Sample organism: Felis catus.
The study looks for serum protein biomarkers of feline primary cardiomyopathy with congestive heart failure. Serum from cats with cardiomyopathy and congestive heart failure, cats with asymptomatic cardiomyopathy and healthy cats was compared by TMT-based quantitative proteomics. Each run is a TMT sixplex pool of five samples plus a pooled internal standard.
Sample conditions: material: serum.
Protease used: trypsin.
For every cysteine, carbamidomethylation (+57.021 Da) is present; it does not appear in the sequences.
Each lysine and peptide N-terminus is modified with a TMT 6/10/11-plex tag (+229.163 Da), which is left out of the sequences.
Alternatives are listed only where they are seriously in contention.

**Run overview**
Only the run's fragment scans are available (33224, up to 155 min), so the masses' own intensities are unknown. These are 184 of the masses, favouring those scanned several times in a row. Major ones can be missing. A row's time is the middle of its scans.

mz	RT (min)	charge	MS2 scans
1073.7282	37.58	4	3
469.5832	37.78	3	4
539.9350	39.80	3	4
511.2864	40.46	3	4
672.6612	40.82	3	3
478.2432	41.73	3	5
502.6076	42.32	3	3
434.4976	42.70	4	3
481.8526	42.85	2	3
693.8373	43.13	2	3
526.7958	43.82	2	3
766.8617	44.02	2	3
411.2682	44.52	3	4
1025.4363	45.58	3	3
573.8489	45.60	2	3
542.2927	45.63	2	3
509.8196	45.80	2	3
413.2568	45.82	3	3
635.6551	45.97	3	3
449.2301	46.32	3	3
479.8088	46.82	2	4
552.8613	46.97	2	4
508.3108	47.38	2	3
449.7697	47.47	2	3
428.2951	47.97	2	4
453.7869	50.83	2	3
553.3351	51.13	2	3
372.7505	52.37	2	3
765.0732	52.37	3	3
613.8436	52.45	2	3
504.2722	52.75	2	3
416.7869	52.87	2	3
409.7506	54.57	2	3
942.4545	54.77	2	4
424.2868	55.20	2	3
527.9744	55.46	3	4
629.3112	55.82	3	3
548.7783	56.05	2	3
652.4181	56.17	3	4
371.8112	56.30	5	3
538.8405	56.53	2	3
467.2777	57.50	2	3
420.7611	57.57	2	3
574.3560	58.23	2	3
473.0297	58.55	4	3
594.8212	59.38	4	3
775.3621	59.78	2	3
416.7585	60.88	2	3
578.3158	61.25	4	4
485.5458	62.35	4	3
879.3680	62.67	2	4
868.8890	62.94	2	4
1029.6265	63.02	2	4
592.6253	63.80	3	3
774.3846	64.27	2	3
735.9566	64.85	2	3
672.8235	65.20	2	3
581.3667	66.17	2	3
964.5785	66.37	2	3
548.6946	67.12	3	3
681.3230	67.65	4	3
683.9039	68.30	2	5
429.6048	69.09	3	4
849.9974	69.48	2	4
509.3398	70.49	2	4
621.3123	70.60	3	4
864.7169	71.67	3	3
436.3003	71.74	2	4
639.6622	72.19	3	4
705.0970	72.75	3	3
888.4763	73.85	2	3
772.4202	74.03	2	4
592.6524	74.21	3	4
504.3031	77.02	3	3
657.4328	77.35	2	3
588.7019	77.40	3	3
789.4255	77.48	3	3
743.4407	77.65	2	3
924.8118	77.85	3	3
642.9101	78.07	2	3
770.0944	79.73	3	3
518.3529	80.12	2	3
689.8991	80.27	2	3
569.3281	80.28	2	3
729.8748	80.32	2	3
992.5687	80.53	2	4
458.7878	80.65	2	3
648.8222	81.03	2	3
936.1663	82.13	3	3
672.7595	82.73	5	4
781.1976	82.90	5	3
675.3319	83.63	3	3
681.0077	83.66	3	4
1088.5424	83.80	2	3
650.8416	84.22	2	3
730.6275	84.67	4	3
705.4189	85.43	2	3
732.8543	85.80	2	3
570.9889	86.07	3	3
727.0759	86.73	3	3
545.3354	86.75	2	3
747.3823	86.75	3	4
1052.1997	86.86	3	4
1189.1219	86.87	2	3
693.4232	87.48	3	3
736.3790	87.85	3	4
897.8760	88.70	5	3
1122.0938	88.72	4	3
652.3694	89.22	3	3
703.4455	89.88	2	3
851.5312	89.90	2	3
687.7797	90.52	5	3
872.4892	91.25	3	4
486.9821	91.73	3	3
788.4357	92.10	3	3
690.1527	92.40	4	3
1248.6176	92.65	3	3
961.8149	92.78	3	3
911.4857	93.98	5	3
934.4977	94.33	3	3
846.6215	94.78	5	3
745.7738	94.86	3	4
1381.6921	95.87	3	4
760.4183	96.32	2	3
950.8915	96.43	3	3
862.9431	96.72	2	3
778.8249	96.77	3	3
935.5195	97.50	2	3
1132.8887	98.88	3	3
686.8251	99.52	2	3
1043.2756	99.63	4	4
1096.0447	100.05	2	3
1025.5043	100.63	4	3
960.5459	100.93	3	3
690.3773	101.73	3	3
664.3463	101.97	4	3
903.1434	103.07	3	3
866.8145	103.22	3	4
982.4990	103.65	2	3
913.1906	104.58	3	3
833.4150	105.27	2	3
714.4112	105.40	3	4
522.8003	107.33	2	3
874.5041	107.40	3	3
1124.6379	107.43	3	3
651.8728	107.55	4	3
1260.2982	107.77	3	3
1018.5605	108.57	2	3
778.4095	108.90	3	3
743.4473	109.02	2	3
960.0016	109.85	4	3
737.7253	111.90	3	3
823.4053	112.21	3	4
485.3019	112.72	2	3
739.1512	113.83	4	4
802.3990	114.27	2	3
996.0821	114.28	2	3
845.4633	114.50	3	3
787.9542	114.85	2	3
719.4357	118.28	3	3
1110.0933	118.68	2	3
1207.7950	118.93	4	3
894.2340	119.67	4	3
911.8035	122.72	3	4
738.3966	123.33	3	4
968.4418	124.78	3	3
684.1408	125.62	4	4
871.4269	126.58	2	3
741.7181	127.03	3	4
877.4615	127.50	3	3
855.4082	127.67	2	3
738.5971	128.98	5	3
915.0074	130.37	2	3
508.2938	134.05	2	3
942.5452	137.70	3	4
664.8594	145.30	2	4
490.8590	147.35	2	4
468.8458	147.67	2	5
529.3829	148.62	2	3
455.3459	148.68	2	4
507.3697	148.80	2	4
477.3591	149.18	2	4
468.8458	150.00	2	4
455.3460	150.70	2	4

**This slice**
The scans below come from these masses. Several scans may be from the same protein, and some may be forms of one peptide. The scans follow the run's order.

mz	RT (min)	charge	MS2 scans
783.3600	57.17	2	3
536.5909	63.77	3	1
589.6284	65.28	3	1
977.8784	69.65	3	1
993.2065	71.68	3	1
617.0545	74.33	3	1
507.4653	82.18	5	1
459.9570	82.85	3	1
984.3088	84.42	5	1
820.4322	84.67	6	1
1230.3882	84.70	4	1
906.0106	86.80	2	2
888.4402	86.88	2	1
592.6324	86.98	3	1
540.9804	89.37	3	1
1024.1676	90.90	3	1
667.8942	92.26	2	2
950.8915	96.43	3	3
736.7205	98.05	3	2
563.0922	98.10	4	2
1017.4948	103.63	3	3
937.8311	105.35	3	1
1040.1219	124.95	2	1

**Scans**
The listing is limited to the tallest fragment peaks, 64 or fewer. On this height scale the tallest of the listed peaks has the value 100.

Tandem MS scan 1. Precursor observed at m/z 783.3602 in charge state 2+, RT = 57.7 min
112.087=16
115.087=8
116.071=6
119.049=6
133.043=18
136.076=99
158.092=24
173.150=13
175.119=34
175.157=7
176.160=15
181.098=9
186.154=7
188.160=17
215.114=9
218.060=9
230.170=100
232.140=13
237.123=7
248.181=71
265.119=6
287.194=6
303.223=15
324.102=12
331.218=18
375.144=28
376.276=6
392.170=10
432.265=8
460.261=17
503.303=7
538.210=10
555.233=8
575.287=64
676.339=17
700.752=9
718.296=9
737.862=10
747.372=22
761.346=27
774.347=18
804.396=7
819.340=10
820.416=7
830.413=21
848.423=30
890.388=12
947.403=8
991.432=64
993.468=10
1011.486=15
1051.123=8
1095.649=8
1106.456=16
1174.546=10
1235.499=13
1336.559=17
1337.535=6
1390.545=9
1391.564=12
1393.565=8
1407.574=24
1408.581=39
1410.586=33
Peptide call: TEDTASYYCAR
Conf.: 0.75
Other candidates: none of these (confidence 0.25)
Protein: a variant or close relative of Ig-like domain-containing protein (A0ABI7Y1J8), if the peptide is right
Peak annotations:
  112.087 immonium R-NH3
  133.043 immonium C(cam)
  136.076 immonium Y
  158.092 y(1)-NH3
  175.119 y(1)
  230.170 tag ion
  303.223 a(1)
  331.218 b(1)
  432.265 a(2)
  460.261 b(2)
  575.287 b(3)
  676.339 b(4)
  747.372 b(5)
  774.347 precursor-H2O²⁺
  819.340 y(6)
  890.388 y(7)
  991.432 y(8)
  1106.456 y(9)
  1235.499 y(10)

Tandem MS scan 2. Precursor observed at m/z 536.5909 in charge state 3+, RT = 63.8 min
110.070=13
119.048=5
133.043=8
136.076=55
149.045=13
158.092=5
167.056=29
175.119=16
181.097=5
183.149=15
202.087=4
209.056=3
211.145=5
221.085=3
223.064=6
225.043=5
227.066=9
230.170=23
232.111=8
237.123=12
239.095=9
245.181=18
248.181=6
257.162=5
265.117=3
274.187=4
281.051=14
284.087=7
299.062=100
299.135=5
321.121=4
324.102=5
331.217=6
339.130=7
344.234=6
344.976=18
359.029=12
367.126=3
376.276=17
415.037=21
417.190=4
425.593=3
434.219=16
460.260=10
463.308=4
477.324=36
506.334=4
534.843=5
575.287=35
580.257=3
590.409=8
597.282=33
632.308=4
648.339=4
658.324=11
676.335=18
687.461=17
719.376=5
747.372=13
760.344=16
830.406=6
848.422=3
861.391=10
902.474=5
Peptide call: TEDTATYYCVR
Conf.: 0.99
Protein: a variant or close relative of Ig-like domain-containing protein (A0ABI7Y1J8)
Peak annotations:
  133.043 immonium C(cam)
  136.076 immonium Y
  158.092 y(1)-NH3
  175.119 y(1)
  230.170 tag ion
  257.162 y(2)-NH3
  274.187 y(2)
  331.217 b(1)
  417.190 y(3)-NH3
  434.219 y(3)
  460.260 b(2)
  575.287 b(3)
  580.257 y(4)-NH3
  597.282 y(4)
  648.339 a(4)
  658.324 b(4)-H2O
  676.335 b(4)
  719.376 a(5)
  747.372 b(5)
  760.344 y(5)
  830.406 b(6)-H2O
  848.422 b(6)
  861.391 y(6)

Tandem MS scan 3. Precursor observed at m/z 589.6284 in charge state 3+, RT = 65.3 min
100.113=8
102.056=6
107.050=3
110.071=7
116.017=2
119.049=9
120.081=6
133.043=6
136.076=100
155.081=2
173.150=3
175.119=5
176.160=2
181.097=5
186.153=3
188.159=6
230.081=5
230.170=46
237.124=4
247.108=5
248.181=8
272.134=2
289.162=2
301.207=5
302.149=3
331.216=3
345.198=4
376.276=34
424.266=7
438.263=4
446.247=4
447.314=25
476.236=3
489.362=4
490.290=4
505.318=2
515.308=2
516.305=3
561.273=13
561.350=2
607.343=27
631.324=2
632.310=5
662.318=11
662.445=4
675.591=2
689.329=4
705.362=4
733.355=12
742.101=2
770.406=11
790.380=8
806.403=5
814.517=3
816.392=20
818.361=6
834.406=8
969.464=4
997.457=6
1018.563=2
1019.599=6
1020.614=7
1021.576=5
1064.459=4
Peptide call: TEDTGTYYCAK
Conf.: 0.98
Protein: a variant or close relative of Ig-like domain-containing protein (A0ABI7Y1J8)
Peak annotations:
  102.056 immonium E
  133.043 immonium C(cam)
  136.076 immonium Y
  230.170 tag ion
  331.216 b(1)
  376.276 y(1)
  447.314 y(2)
  607.343 y(3)
  705.362 a(5)
  733.355 b(5)
  770.406 y(4)
  806.403 a(6)
  816.392 b(6)-H2O
  834.406 b(6)
  997.457 b(7)

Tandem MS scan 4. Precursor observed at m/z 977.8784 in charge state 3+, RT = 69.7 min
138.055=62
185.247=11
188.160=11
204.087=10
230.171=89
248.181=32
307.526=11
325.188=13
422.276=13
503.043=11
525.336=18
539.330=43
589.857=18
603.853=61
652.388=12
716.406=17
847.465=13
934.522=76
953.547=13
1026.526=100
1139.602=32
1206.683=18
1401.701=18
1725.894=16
Peptide call: AKGQPHEPQVYVLPPAQEELSR
Conf.: 0.90
Protein: a variant or close relative of Ig-like domain-containing protein (A0ABI7Y1J8)
Peak annotations:
  230.171 tag ion
  325.188 int. PQV
  422.276 b(4)²⁺
  539.330 b(6)²⁺
  603.853 b(7)²⁺
  652.388 b(8)²⁺
  716.406 b(9)²⁺
  847.465 b(11)²⁺
  953.547 b(13)²⁺
  1026.526 y(9)
  1139.602 y(10)
  1206.683 b(7)
  1725.894 y(15)

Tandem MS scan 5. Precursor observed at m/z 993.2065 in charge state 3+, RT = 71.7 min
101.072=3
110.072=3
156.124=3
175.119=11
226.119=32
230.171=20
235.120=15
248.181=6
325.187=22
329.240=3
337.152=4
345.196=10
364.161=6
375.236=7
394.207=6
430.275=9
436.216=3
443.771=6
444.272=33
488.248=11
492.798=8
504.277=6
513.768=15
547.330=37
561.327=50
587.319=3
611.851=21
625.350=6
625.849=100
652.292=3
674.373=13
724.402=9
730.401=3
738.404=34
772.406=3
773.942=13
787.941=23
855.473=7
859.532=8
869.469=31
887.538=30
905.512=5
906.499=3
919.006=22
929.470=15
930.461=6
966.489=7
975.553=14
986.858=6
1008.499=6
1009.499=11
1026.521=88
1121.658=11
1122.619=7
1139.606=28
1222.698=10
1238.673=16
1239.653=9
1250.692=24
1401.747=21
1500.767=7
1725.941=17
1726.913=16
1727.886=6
Peptide call: unidentified

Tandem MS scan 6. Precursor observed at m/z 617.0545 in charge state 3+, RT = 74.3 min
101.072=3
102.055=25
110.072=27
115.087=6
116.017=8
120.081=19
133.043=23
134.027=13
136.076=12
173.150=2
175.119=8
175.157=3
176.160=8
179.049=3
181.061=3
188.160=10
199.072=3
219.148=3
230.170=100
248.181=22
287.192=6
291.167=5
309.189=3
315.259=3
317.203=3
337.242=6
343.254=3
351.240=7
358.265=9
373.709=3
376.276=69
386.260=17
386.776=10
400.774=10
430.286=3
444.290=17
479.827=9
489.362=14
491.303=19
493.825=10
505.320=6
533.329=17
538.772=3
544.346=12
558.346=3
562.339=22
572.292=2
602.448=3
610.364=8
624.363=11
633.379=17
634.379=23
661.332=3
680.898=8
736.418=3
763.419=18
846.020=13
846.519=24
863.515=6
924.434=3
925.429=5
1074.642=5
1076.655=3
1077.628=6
Peptide call: NKVSVTCLIK
Conf.: 0.99
Protein: a variant or close relative of Ig-like domain-containing protein (A0ABI7Y1J8)
Peak annotations:
  133.043 immonium C(cam)
  230.170 tag ion
  351.240 b(2)²⁺
  358.265 y(1)-H2O
  376.276 y(1)
  400.774 b(3)²⁺
  444.290 b(4)²⁺
  489.362 y(2)
  493.825 b(5)²⁺
  544.346 b(6)²⁺
  602.448 y(3)
  624.363 b(7)²⁺
  680.898 b(8)²⁺
  863.515 y(5)
Probably co-isolated: GVFTECCEAADK (3+, m/z 615.63): b(2) 386.260, y(2) 491.303, b(3) 533.329, y(3) 562.339, y(4) 633.379, b(4) 634.379, b(5) 763.419

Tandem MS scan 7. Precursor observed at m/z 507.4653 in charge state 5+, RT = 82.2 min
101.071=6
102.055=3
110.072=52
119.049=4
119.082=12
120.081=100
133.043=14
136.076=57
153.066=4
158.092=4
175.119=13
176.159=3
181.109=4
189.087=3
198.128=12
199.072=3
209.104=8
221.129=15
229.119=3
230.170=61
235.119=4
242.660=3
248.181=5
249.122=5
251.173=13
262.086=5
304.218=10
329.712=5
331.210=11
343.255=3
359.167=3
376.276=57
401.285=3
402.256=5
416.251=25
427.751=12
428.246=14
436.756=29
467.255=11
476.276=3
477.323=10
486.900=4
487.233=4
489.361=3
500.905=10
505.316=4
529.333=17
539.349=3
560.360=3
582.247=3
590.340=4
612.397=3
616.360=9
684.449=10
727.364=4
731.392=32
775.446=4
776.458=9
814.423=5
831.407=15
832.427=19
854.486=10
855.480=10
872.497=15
Peptide call: WLSDTFTCNVAHPPSNTK
Conf.: 0.99
Protein: a variant or close relative of Ig-like domain-containing protein (A0ABI7Y1J8)
Peak annotations:
  110.072 immonium H
  120.081 immonium F
  133.043 immonium C(cam)
  181.109 int. AH-CO
  209.104 int. AH
  221.129 int. TF-CO
  230.170 tag ion
  235.119 int. HP
  249.122 int. TF
  262.086 int. TC
  376.276 y(1)
  416.251 b(1)
  427.751 y(6)-H2O²⁺
  428.246 y(6)-NH3²⁺
  436.756 y(6)²⁺
  477.323 y(2)
  529.333 b(2)
  590.340 y(9)²⁺
  616.360 b(3)
  727.364 y(11)²⁺
  731.392 b(4)
  775.446 y(5)
  814.423 b(5)-H2O
  831.407 b(12)²⁺
  832.427 b(5)
  854.486 y(6)-H2O
  855.480 y(6)-NH3
  872.497 y(6)

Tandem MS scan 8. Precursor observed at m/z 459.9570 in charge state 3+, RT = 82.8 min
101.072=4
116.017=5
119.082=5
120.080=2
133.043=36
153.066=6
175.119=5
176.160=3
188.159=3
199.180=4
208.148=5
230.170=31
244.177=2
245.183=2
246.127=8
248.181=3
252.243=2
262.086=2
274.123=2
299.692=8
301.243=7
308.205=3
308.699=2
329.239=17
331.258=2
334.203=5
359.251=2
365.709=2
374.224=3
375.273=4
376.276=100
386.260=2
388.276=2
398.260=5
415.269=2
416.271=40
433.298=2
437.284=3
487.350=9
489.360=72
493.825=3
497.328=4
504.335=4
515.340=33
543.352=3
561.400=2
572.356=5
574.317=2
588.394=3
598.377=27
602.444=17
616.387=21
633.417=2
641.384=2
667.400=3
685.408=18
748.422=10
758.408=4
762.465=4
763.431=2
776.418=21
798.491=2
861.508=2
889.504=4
Against scan 6, this peptide measures about 471.29 Da lighter. The peaks in common include that scan's y(1), y(2) and y(3).
Peptide call: VSVTCLIK
Conf.: 0.99
Protein: a variant or close relative of Ig-like domain-containing protein (A0ABI7Y1J8)
Peak annotations:
  133.043 immonium C(cam)
  230.170 tag ion
  245.183 y(2)²⁺
  246.127 int. CL-CO
  262.086 int. TC
  274.123 int. CL
  301.243 a(1)
  329.239 b(1)
  359.251 y(1)-NH3
  376.276 y(1)
  388.276 a(2)
  398.260 b(2)-H2O
  416.271 b(2)
  489.360 y(2)
  497.328 b(3)-H2O
  515.340 b(3)
  588.394 a(4)
  598.377 b(4)-H2O
  602.444 y(3)
  616.387 b(4)
  748.422 a(5)
  758.408 b(5)-H2O
  776.418 b(5)
  861.508 a(6)
  889.504 b(6)

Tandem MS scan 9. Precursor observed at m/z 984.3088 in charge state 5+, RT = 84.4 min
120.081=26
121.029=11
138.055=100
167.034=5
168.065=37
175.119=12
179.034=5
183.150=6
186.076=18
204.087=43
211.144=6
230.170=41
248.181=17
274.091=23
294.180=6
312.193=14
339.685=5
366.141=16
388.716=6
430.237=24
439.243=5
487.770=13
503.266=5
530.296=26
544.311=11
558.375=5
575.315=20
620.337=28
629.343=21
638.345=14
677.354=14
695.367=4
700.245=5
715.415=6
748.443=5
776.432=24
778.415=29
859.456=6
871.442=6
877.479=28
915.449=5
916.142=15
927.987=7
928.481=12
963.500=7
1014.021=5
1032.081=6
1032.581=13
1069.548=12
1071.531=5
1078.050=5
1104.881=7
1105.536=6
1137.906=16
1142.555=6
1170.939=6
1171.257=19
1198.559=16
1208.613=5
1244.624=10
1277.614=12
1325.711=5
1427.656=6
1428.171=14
Peptide call: YHFVTPLTSMVVTKPEDN[Deamidated]EDQTAIADKPGEGPADTEVAR
Conf.: 0.65
Other candidates: YHFVTPLTSMVVTKPEDNEDQTAIADKPGEGPADTEVAR with an M+1 precursor (confidence 0.15); none of these (confidence 0.20)
Protein: Inter-alpha-trypsin inhibitor heavy chain H3 (ITIH3, A0ABI8ADJ3), if the peptide is right
Peak annotations (best match):
  120.081 immonium F
  175.119 y(1)
  183.150 int. PL-CO
  211.144 int. PL
  230.170 tag ion
  294.180 int. TPL-H2O
  312.193 int. TPL
  388.716 b(4)²⁺
  430.237 b(5)-H2O²⁺
  439.243 b(5)²⁺
  487.770 b(6)²⁺
  530.296 b(2)
  544.311 b(7)²⁺
  558.375 int. VTK
  575.315 y(5)
  629.343 b(9)-H2O²⁺
  638.345 b(9)²⁺
  677.354 b(3)
  776.432 b(4)
  778.415 y(13)²⁺
  859.456 b(5)-H2O
  871.442 y(15)²⁺
  877.479 b(5)
  915.449 y(9)
  927.987 y(16)²⁺
  928.481 y(16)²⁺ isotope
  963.500 y(17)²⁺
  1014.021 y(18)²⁺
  1032.081 b(14)²⁺
  1032.581 b(14)²⁺ isotope
  1069.548 y(19)-NH3²⁺
  1071.531 y(26)³⁺
  1078.050 y(19)²⁺
  1171.257 y(29)³⁺
  1198.559 y(12)
  1277.614 y(32)³⁺
  1428.171 y(25)²⁺

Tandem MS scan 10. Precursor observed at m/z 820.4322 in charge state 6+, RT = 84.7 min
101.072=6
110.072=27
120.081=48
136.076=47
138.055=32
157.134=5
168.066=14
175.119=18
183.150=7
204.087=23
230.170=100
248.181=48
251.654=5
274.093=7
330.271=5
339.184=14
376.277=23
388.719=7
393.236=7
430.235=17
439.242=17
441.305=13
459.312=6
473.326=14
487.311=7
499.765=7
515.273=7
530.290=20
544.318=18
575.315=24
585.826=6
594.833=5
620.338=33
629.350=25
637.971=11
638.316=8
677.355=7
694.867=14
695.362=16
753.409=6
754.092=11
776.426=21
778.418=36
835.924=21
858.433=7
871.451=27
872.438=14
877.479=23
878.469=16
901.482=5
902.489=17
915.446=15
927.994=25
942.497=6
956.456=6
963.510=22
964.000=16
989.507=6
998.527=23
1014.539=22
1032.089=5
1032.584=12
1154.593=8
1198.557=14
Peptide call: YHFVTPLTSMVVTKPEDNEDQTAIADKPGEGPADTEVAR with an M+1 precursor
Conf.: 0.90
Other candidates: YHFVTPLTSMVVTKPEDN[Deamidated]EDQTAIADKPGEGPADTEVAR (confidence 0.05)
Protein: Inter-alpha-trypsin inhibitor heavy chain H3 (ITIH3, A0ABI8ADJ3)
Peak annotations (best match):
  101.072 immonium Q
  110.072 immonium H
  120.081 immonium F
  136.076 immonium Y
  175.119 y(1)
  230.170 tag ion
  339.184 b(3)²⁺
  388.719 b(4)²⁺
  393.236 b(1)
  430.235 b(5)-H2O²⁺
  439.242 b(5)²⁺
  441.305 int. TK-H2O
  459.312 int. TK
  530.290 b(2)
  544.318 b(7)²⁺
  575.315 y(5)
  585.826 b(8)-H2O²⁺
  594.833 b(8)²⁺
  629.350 b(9)-H2O²⁺
  677.355 b(3)
  694.867 b(10)-H2O²⁺
  695.362 b(10)-H2O²⁺ isotope
  753.409 b(11)²⁺
  776.426 b(4)
  778.418 y(13)²⁺
  835.924 y(14)²⁺
  858.433 y(8)
  871.451 y(15)²⁺
  877.479 b(5)
  915.446 y(9)
  927.994 y(16)²⁺
  963.510 y(17)²⁺
  1032.089 b(14)²⁺
  1032.584 b(14)²⁺ isotope
  1198.557 y(12)

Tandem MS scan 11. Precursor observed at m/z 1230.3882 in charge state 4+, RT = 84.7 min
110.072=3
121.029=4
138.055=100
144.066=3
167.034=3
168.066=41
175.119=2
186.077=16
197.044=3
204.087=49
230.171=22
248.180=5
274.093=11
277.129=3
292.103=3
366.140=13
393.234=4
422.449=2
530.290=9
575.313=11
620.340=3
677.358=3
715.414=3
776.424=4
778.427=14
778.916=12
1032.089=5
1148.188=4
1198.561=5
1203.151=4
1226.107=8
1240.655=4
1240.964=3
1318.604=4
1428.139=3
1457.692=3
Peptide call: YHFVTPLTSMVVTKPEDNEDQTAIADKPGEGPADTEVAR with an M+2 precursor
Conf.: 0.50
Other candidates: YHFVTPLTSMVVTKPEDN[Deamidated]EDQTAIADKPGEGPADTEVAR with an M+1 precursor (confidence 0.10); none of these (confidence 0.40)
Protein: Inter-alpha-trypsin inhibitor heavy chain H3 (ITIH3, A0ABI8ADJ3), if the peptide is right
Peak annotations (best match):
  110.072 immonium H
  175.119 y(1)
  230.171 tag ion
  393.234 b(1)
  530.290 b(2)
  575.313 y(5)
  677.358 b(3)
  776.424 b(4)
  778.427 y(13)²⁺
  1032.089 b(14)²⁺
  1198.561 y(12)

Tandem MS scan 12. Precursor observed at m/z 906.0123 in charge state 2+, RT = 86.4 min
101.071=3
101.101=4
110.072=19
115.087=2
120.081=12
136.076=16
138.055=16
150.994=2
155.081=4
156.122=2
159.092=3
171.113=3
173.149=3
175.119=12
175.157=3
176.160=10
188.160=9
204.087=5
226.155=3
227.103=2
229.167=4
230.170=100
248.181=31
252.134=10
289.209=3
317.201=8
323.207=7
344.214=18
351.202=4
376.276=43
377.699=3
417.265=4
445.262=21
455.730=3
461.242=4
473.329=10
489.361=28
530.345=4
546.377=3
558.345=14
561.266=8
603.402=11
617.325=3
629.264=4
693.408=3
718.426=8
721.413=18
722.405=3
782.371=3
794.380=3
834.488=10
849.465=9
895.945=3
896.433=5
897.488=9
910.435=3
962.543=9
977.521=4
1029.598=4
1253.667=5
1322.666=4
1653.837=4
Peptide call: NTLYLQMN[Deamidated]NLK
Conf.: 0.95
Protein: a variant or close relative of Ig-like domain-containing protein (A0ABI7Y1J8)
Peak annotations:
  101.071 immonium Q
  136.076 immonium Y
  230.170 tag ion
  344.214 b(1)
  376.276 y(1)
  417.265 a(2)
  445.262 b(2)
  489.361 y(2)
  530.345 a(3)
  558.345 b(3)
  603.402 y(3)
  693.408 a(4)
  718.426 y(4)
  721.413 b(4)
  834.488 b(5)
  849.465 y(5)
  897.488 precursor-NH3²⁺
  962.543 b(6)
  977.521 y(6)
  1253.667 y(8)
  1322.666 b(9)

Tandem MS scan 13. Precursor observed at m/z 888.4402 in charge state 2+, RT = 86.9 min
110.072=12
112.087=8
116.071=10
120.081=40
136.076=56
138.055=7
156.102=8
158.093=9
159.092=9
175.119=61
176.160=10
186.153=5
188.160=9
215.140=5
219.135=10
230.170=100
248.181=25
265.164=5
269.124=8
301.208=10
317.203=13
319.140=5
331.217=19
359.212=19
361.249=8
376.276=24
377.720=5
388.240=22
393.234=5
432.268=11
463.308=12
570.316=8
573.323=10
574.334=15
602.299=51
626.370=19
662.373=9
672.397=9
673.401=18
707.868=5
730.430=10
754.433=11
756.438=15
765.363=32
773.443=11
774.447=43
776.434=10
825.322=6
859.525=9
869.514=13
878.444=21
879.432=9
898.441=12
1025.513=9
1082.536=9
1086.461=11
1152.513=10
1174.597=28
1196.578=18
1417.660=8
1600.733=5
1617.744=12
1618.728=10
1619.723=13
Peptide call: EQDYIFGNYIER
Conf.: 0.90
Protein: Inter-alpha-trypsin inhibitor heavy chain H3 (ITIH3, A0ABI8ADJ3)
Peak annotations:
  112.087 immonium R-NH3
  120.081 immonium F
  136.076 immonium Y
  158.093 y(1)-NH3
  175.119 y(1)
  230.170 tag ion
  319.140 int. FGN
  331.217 a(1)
  359.212 b(1)
  602.299 b(3)
  765.363 b(4)
  878.444 b(5)
  879.432 precursor-H2O²⁺
  898.441 y(7)
  1025.513 b(6)
  1082.536 b(7)
  1174.597 y(9)
  1196.578 b(8)

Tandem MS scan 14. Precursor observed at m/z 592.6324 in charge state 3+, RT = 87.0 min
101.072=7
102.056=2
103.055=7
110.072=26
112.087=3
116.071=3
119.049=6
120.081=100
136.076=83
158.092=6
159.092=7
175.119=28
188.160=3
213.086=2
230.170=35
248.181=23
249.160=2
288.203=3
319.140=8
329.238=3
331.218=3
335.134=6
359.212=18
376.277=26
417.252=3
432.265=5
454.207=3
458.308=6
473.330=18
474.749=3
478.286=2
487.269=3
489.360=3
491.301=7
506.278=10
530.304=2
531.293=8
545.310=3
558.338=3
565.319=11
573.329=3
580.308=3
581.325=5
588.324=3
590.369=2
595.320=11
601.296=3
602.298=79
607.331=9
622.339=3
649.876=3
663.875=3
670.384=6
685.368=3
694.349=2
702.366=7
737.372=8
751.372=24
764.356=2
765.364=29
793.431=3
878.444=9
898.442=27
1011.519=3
Same neutral mass as scan 13, at another charge and at about the same time. Shared peaks include scan 13's b(1), b(3), b(4), b(5), y(1) and y(7).
Peptide call: EQDYIFGNYIER
Conf.: 0.99
Protein: Inter-alpha-trypsin inhibitor heavy chain H3 (ITIH3, A0ABI8ADJ3)
Peak annotations:
  101.072 immonium Q
  102.056 immonium E
  112.087 immonium R-NH3
  120.081 immonium F
  136.076 immonium Y
  158.092 y(1)-NH3
  175.119 y(1)
  230.170 tag ion
  319.140 int. FGN
  331.218 a(1)
  335.134 int. GNY
  359.212 b(1)
  487.269 b(2)
  580.308 y(4)
  602.298 b(3)
  694.349 y(5)
  751.372 y(6)
  765.364 b(4)
  878.444 b(5)
  898.442 y(7)
  1011.519 y(8)

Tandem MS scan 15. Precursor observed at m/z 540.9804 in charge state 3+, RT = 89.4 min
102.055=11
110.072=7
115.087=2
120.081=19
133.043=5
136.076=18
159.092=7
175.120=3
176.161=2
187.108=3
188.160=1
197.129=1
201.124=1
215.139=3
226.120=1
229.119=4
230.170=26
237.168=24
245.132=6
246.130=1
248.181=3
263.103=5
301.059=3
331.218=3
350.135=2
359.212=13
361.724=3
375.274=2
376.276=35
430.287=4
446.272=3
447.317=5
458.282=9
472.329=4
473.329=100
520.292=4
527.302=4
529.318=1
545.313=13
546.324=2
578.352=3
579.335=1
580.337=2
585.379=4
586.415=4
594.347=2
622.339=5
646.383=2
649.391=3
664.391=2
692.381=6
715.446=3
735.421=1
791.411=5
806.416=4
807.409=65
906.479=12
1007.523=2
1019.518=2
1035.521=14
Peptide call: EVSFDVELPK
Conf.: 0.99
Protein: Inter-alpha-trypsin inhibitor heavy chain H3 (ITIH3, A0ABI8ADJ3)
Peak annotations:
  102.055 immonium E
  120.081 immonium F
  187.108 int. VS
  201.124 int. VE-CO
  229.119 int. VE
  230.170 tag ion
  237.168 y(2)²⁺
  263.103 int. FD
  331.218 a(1)
  350.135 int. SFD
  359.212 b(1)
  376.276 y(1)
  430.287 a(2)
  458.282 b(2)
  473.329 y(2)
  527.302 b(3)-H2O
  545.313 b(3)
  586.415 y(3)
  664.391 a(4)
  692.381 b(4)
  807.409 b(5)
  906.479 b(6)
  1007.523 a(7)
  1035.521 b(7)

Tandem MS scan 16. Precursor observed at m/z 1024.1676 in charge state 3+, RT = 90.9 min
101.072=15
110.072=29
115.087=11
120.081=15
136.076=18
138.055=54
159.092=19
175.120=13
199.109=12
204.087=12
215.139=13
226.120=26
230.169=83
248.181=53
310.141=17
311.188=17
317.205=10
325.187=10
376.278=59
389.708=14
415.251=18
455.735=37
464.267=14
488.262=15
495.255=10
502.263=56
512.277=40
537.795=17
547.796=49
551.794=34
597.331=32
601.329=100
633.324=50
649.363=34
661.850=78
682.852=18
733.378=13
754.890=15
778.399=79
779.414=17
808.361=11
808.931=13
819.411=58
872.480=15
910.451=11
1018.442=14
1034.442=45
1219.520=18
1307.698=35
Peptide call: SFHPPDIAVEWEITGQPEP[Oxidation]ENNYR
Conf.: 0.60
Other candidates: SFHPPDIAVEWEITGQP[Oxidation]EPENNYR (confidence 0.10); none of these (confidence 0.30)
Protein: a variant or close relative of Ig-like domain-containing protein (A0ABI7Y1J8), if the peptide is right
Peak annotations (best match):
  101.072 immonium Q
  110.072 immonium H
  120.081 immonium F
  136.076 immonium Y
  159.092 immonium W
  175.120 y(1)
  215.139 int. IT
  226.120 int. QP
  230.169 tag ion
  310.141 int. PPD
  317.205 b(1)
  455.735 b(6)²⁺
  464.267 b(2)
  512.277 b(7)²⁺
  547.796 b(8)²⁺
  597.331 b(9)²⁺
  601.329 b(3)
  661.850 b(10)²⁺
  754.890 b(11)²⁺
  808.361 y(6)
  819.411 b(12)²⁺
  910.451 b(6)
  1034.442 y(8)
  1219.520 y(10)

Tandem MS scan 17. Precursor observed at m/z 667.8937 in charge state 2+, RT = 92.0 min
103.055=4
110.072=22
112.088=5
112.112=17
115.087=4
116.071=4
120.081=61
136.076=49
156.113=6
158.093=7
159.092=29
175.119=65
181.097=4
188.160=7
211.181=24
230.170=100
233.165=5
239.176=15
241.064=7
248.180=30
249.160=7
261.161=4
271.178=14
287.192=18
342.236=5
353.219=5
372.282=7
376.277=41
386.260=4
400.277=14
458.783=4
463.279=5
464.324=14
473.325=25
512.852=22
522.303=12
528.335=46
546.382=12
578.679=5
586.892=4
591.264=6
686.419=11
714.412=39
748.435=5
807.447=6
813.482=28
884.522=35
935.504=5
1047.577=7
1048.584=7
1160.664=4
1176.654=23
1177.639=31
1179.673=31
Peptide call: GLQWVAYIR
Conf.: 0.99
Protein: a variant or close relative of Ig-like domain-containing protein (A0ABI7Y1J8)
Peak annotations:
  112.088 immonium R-NH3
  136.076 immonium Y
  158.093 y(1)-NH3
  159.092 immonium W
  175.119 y(1)
  230.170 tag ion
  271.178 y(2)-NH3
  287.192 b(1)
  372.282 a(2)
  400.277 b(2)
  522.303 y(4)
  528.335 b(3)
  686.419 a(4)
  714.412 b(4)
  807.447 y(6)
  813.482 b(5)
  884.522 b(6)
  935.504 y(7)
  1047.577 b(7)
  1048.584 y(8)
  1160.664 b(8)

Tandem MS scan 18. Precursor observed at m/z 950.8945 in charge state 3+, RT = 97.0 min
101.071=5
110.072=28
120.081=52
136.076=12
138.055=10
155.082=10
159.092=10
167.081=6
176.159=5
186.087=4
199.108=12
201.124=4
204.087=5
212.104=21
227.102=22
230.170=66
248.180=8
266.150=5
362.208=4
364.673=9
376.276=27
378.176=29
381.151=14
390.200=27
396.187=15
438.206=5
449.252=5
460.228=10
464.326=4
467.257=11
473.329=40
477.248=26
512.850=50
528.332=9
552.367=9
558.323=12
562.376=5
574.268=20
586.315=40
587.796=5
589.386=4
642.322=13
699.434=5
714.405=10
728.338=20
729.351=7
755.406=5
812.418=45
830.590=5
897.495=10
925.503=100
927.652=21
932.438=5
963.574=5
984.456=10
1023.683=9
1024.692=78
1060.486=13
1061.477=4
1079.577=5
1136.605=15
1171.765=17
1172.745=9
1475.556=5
Peptide call: CPVPEIPGGPSVFIFPPKPK
Conf.: 0.99
Protein: a variant or close relative of Ig-like domain-containing protein (A0ABI7Y1J8)
Peak annotations:
  120.081 immonium F
  155.082 int. PG
  199.108 int. PE-CO
  212.104 int. PGG
  227.102 int. PE
  230.170 tag ion
  362.208 a(1)
  376.276 y(1)
  390.200 b(1)
  396.187 int. PGGPS
  464.326 y(4)²⁺
  473.329 y(2)
  512.850 y(5)²⁺
  552.367 int. PPK
  558.323 a(3)
  586.315 b(3)
  812.418 b(5)
  830.590 y(3)
  925.503 b(6)
  927.652 y(4)
  963.574 y(14)²⁺
  1024.692 y(5)
  1079.577 b(8)
  1136.605 b(9)
  1171.765 y(6)

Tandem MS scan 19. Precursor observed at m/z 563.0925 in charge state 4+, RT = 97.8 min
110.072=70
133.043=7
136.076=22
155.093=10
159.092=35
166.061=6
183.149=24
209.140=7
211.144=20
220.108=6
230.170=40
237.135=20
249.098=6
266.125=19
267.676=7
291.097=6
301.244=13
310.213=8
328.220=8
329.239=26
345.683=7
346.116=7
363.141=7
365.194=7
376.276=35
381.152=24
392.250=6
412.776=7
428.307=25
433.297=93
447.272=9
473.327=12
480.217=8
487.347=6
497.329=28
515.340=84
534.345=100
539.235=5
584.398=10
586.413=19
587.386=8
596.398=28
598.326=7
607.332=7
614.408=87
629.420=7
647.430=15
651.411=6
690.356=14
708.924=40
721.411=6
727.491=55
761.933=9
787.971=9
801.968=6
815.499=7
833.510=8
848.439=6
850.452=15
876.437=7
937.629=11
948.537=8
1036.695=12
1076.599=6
Peptide call: VVSVLPIVHQDWLTGK
Conf.: 0.99
Protein: a variant or close relative of Ig-like domain-containing protein (A0ABI7Y1J8)
Peak annotations:
  110.072 immonium H
  159.092 immonium W
  183.149 int. LP-CO
  209.140 int. VH-CO
  211.144 int. LP
  230.170 tag ion
  237.135 int. VH
  266.125 int. HQ
  267.676 y(3)²⁺
  301.244 a(1)
  310.213 int. VLP
  329.239 b(1)
  365.194 int. VHQ
  376.276 y(1)
  381.152 int. HQD
  428.307 b(2)
  433.297 y(2)
  447.272 int. PIVH
  480.217 int. VHQD
  487.347 a(3)
  497.329 b(3)-H2O
  515.340 b(3)
  534.345 y(3)
  586.413 a(4)
  587.386 b(9)²⁺
  596.398 b(4)-H2O
  598.326 y(8)-H2O²⁺
  607.332 y(8)²⁺
  614.408 b(4)
  629.420 y(4)-H2O
  647.430 y(4)
  651.411 b(10)²⁺
  690.356 int. PIVHQD
  708.924 b(11)²⁺
  727.491 b(5)
  761.933 y(11)²⁺
  801.968 b(12)²⁺
  815.499 y(5)-H2O
  833.510 y(5)
  937.629 b(7)
  948.537 y(6)
  1036.695 b(8)
  1076.599 y(7)

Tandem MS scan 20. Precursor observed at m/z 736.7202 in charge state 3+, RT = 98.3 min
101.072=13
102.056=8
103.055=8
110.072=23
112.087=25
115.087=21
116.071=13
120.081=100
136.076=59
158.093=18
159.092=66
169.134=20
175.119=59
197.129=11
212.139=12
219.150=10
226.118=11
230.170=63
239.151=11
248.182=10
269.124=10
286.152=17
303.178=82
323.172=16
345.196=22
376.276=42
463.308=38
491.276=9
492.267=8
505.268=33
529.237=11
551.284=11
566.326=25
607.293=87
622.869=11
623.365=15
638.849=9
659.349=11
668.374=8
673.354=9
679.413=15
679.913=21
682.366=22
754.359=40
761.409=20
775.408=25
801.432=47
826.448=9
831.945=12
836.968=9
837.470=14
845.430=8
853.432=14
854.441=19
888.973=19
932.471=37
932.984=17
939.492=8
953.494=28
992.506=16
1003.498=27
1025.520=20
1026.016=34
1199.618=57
Peptide call: DFDFVRPVASWLNEQR
Conf.: 0.75
Other candidates: none of these (confidence 0.25)
Peak annotations:
  101.072 immonium Q
  102.056 immonium E
  112.087 immonium R-NH3
  120.081 immonium F
  158.093 y(1)-NH3
  159.092 immonium W
  169.134 int. PV-CO
  175.119 y(1)
  197.129 int. PV
  230.170 tag ion
  286.152 y(2)-NH3
  303.178 y(2)
  345.196 b(1)
  492.267 b(2)
  505.268 b(6)²⁺
  529.237 y(4)-NH3
  607.293 b(3)
  638.849 b(9)²⁺
  659.349 y(5)
  673.354 b(10)-H2O²⁺
  682.366 b(10)²⁺
  754.359 b(4)
  775.408 b(11)²⁺
  801.432 y(13)²⁺
  831.945 b(12)²⁺
  845.430 y(6)
  853.432 b(5)
  888.973 b(13)²⁺
  953.494 b(14)²⁺
  992.506 b(6)-NH3
  1003.498 y(8)
  1199.618 y(10)

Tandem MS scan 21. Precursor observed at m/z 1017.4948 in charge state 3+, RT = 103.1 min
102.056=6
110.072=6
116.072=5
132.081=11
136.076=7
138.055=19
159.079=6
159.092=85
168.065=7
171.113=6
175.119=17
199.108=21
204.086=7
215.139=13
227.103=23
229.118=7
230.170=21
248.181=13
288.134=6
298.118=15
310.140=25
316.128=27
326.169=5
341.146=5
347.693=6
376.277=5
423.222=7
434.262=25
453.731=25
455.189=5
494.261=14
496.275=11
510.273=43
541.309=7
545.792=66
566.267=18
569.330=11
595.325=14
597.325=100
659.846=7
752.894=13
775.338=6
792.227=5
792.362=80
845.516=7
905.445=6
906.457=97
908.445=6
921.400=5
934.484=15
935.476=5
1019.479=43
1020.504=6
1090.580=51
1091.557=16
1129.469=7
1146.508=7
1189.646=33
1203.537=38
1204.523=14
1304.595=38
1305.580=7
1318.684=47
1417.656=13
Peptide call: GFYPPDIAVEWEITGQPEPENNYR
Conf.: 0.99
Protein: a variant or close relative of Ig-like domain-containing protein (A0ABI7Y1J8)
Peak annotations:
  102.056 immonium E
  136.076 immonium Y
  159.092 immonium W
  171.113 int. AV
  175.119 y(1)
  199.108 int. PE-CO
  215.139 int. IT
  227.103 int. PE
  229.118 int. DI
  230.170 tag ion
  288.134 int. EW-CO
  298.118 int. EW-H2O
  310.140 int. PPD
  316.128 int. EW
  326.169 int. PDI
  341.146 int. PEN
  423.222 int. PPDI
  434.262 b(2)
  455.189 int. PENN
  494.261 int. PPDIA
  496.275 int. PDIAV
  566.267 y(4)
  569.330 a(3)
  597.325 b(3)
  775.338 y(6)-NH3
  792.362 y(6)
  906.457 b(6)
  921.400 y(7)
  1090.580 b(8)
  1146.508 y(9)
  1189.646 b(9)
  1203.537 y(10)
  1304.595 y(11)
  1318.684 b(10)
  1417.656 y(12)

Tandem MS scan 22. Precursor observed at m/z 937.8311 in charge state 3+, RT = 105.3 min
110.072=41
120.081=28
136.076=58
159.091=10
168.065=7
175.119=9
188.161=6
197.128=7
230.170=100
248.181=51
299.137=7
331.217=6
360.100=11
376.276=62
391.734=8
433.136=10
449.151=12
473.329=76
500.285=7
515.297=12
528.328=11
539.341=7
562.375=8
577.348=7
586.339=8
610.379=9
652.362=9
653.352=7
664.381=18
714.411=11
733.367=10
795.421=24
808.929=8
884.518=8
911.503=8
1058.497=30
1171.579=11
Peptide call: GLQWVAYISSSGGSIYYADSVK with an M+2 precursor
Conf.: 0.60
Other candidates: none of these (confidence 0.40)
Protein: a variant or close relative of Ig-like domain-containing protein (A0ABI7Y1J8), if the peptide is right
Peak annotations:
  136.076 immonium Y
  159.091 immonium W
  230.170 tag ion
  376.276 y(1)
  528.328 b(3)
  562.375 y(3)
  714.411 b(4)
  884.518 b(6)
  911.503 y(6)

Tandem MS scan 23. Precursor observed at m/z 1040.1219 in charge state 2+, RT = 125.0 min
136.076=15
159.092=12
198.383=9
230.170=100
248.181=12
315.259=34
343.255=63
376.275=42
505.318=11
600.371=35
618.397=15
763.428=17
Peptide call: LWAYLTIEQLLEK with an M+1 precursor
Conf.: 0.99
Protein: Inter-alpha-trypsin inhibitor heavy chain H3 (ITIH3, A0ABI8ADJ3)
Peak annotations:
  136.076 immonium Y
  159.092 immonium W
  230.170 tag ion
  315.259 a(1)
  343.255 b(1)
  376.275 y(1)
  505.318 y(2)
  600.371 b(3)
  618.397 y(3)
  763.428 b(4)

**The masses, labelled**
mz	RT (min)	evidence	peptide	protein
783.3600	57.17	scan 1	TEDTASYYCAR (uncertain)	a variant or close relative of Ig-like domain-containing protein (A0ABI7Y1J8), if the peptide is right
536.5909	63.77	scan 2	TEDTATYYCVR	a variant or close relative of Ig-like domain-containing protein (A0ABI7Y1J8)
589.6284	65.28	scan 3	TEDTGTYYCAK	a variant or close relative of Ig-like domain-containing protein (A0ABI7Y1J8)
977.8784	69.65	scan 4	AKGQPHEPQVYVLPPAQEELSR	a variant or close relative of Ig-like domain-containing protein (A0ABI7Y1J8)
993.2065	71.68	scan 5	unknown	-
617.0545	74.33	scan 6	NKVSVTCLIK	a variant or close relative of Ig-like domain-containing protein (A0ABI7Y1J8)
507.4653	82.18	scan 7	WLSDTFTCNVAHPPSNTK	a variant or close relative of Ig-like domain-containing protein (A0ABI7Y1J8)
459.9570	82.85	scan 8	VSVTCLIK	a variant or close relative of Ig-like domain-containing protein (A0ABI7Y1J8)
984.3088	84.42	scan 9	YHFVTPLTSMVVTKPEDN[Deamidated]EDQTAIADKPGEGPADTEVAR (uncertain)	ITIH3, if the peptide is right
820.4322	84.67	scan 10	YHFVTPLTSMVVTKPEDNEDQTAIADKPGEGPADTEVAR with an M+1 precursor	ITIH3
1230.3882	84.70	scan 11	YHFVTPLTSMVVTKPEDNEDQTAIADKPGEGPADTEVAR with an M+2 precursor (only a guess)	ITIH3, if the peptide is right
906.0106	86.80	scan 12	NTLYLQMN[Deamidated]NLK	a variant or close relative of Ig-like domain-containing protein (A0ABI7Y1J8)
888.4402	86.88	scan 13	EQDYIFGNYIER	ITIH3
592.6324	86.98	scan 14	EQDYIFGNYIER	ITIH3
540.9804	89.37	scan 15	EVSFDVELPK	ITIH3
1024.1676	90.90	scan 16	SFHPPDIAVEWEITGQPEP[Oxidation]ENNYR (uncertain)	a variant or close relative of Ig-like domain-containing protein (A0ABI7Y1J8), if the peptide is right
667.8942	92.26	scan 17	GLQWVAYIR	a variant or close relative of Ig-like domain-containing protein (A0ABI7Y1J8)
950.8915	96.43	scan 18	CPVPEIPGGPSVFIFPPKPK	a variant or close relative of Ig-like domain-containing protein (A0ABI7Y1J8)
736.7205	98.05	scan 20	DFDFVRPVASWLNEQR (uncertain)	-
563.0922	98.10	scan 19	VVSVLPIVHQDWLTGK	a variant or close relative of Ig-like domain-containing protein (A0ABI7Y1J8)
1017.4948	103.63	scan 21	GFYPPDIAVEWEITGQPEPENNYR	a variant or close relative of Ig-like domain-containing protein (A0ABI7Y1J8)
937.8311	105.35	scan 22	GLQWVAYISSSGGSIYYADSVK with an M+2 precursor (uncertain)	a variant or close relative of Ig-like domain-containing protein (A0ABI7Y1J8), if the peptide is right
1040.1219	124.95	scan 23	LWAYLTIEQLLEK with an M+1 precursor	ITIH3

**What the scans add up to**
- Scans 2, 3, 4, 6, 7, 8, 12, 17, 18, 19 and 21: 11 peptides of Ig-like domain-containing protein (A0ABI7Y1J8) or of its close relatives. Scans 1, 16 and 22 may belong here too.
- Scans 10, 13, 14, 15 and 23: 4 peptides of Inter-alpha-trypsin inhibitor heavy chain H3 (ITIH3, A0ABI8ADJ3). These scans cover residues 69-78, 538-562 and 585-623 of its 884 residues. Scans 9 and 11 may belong here too.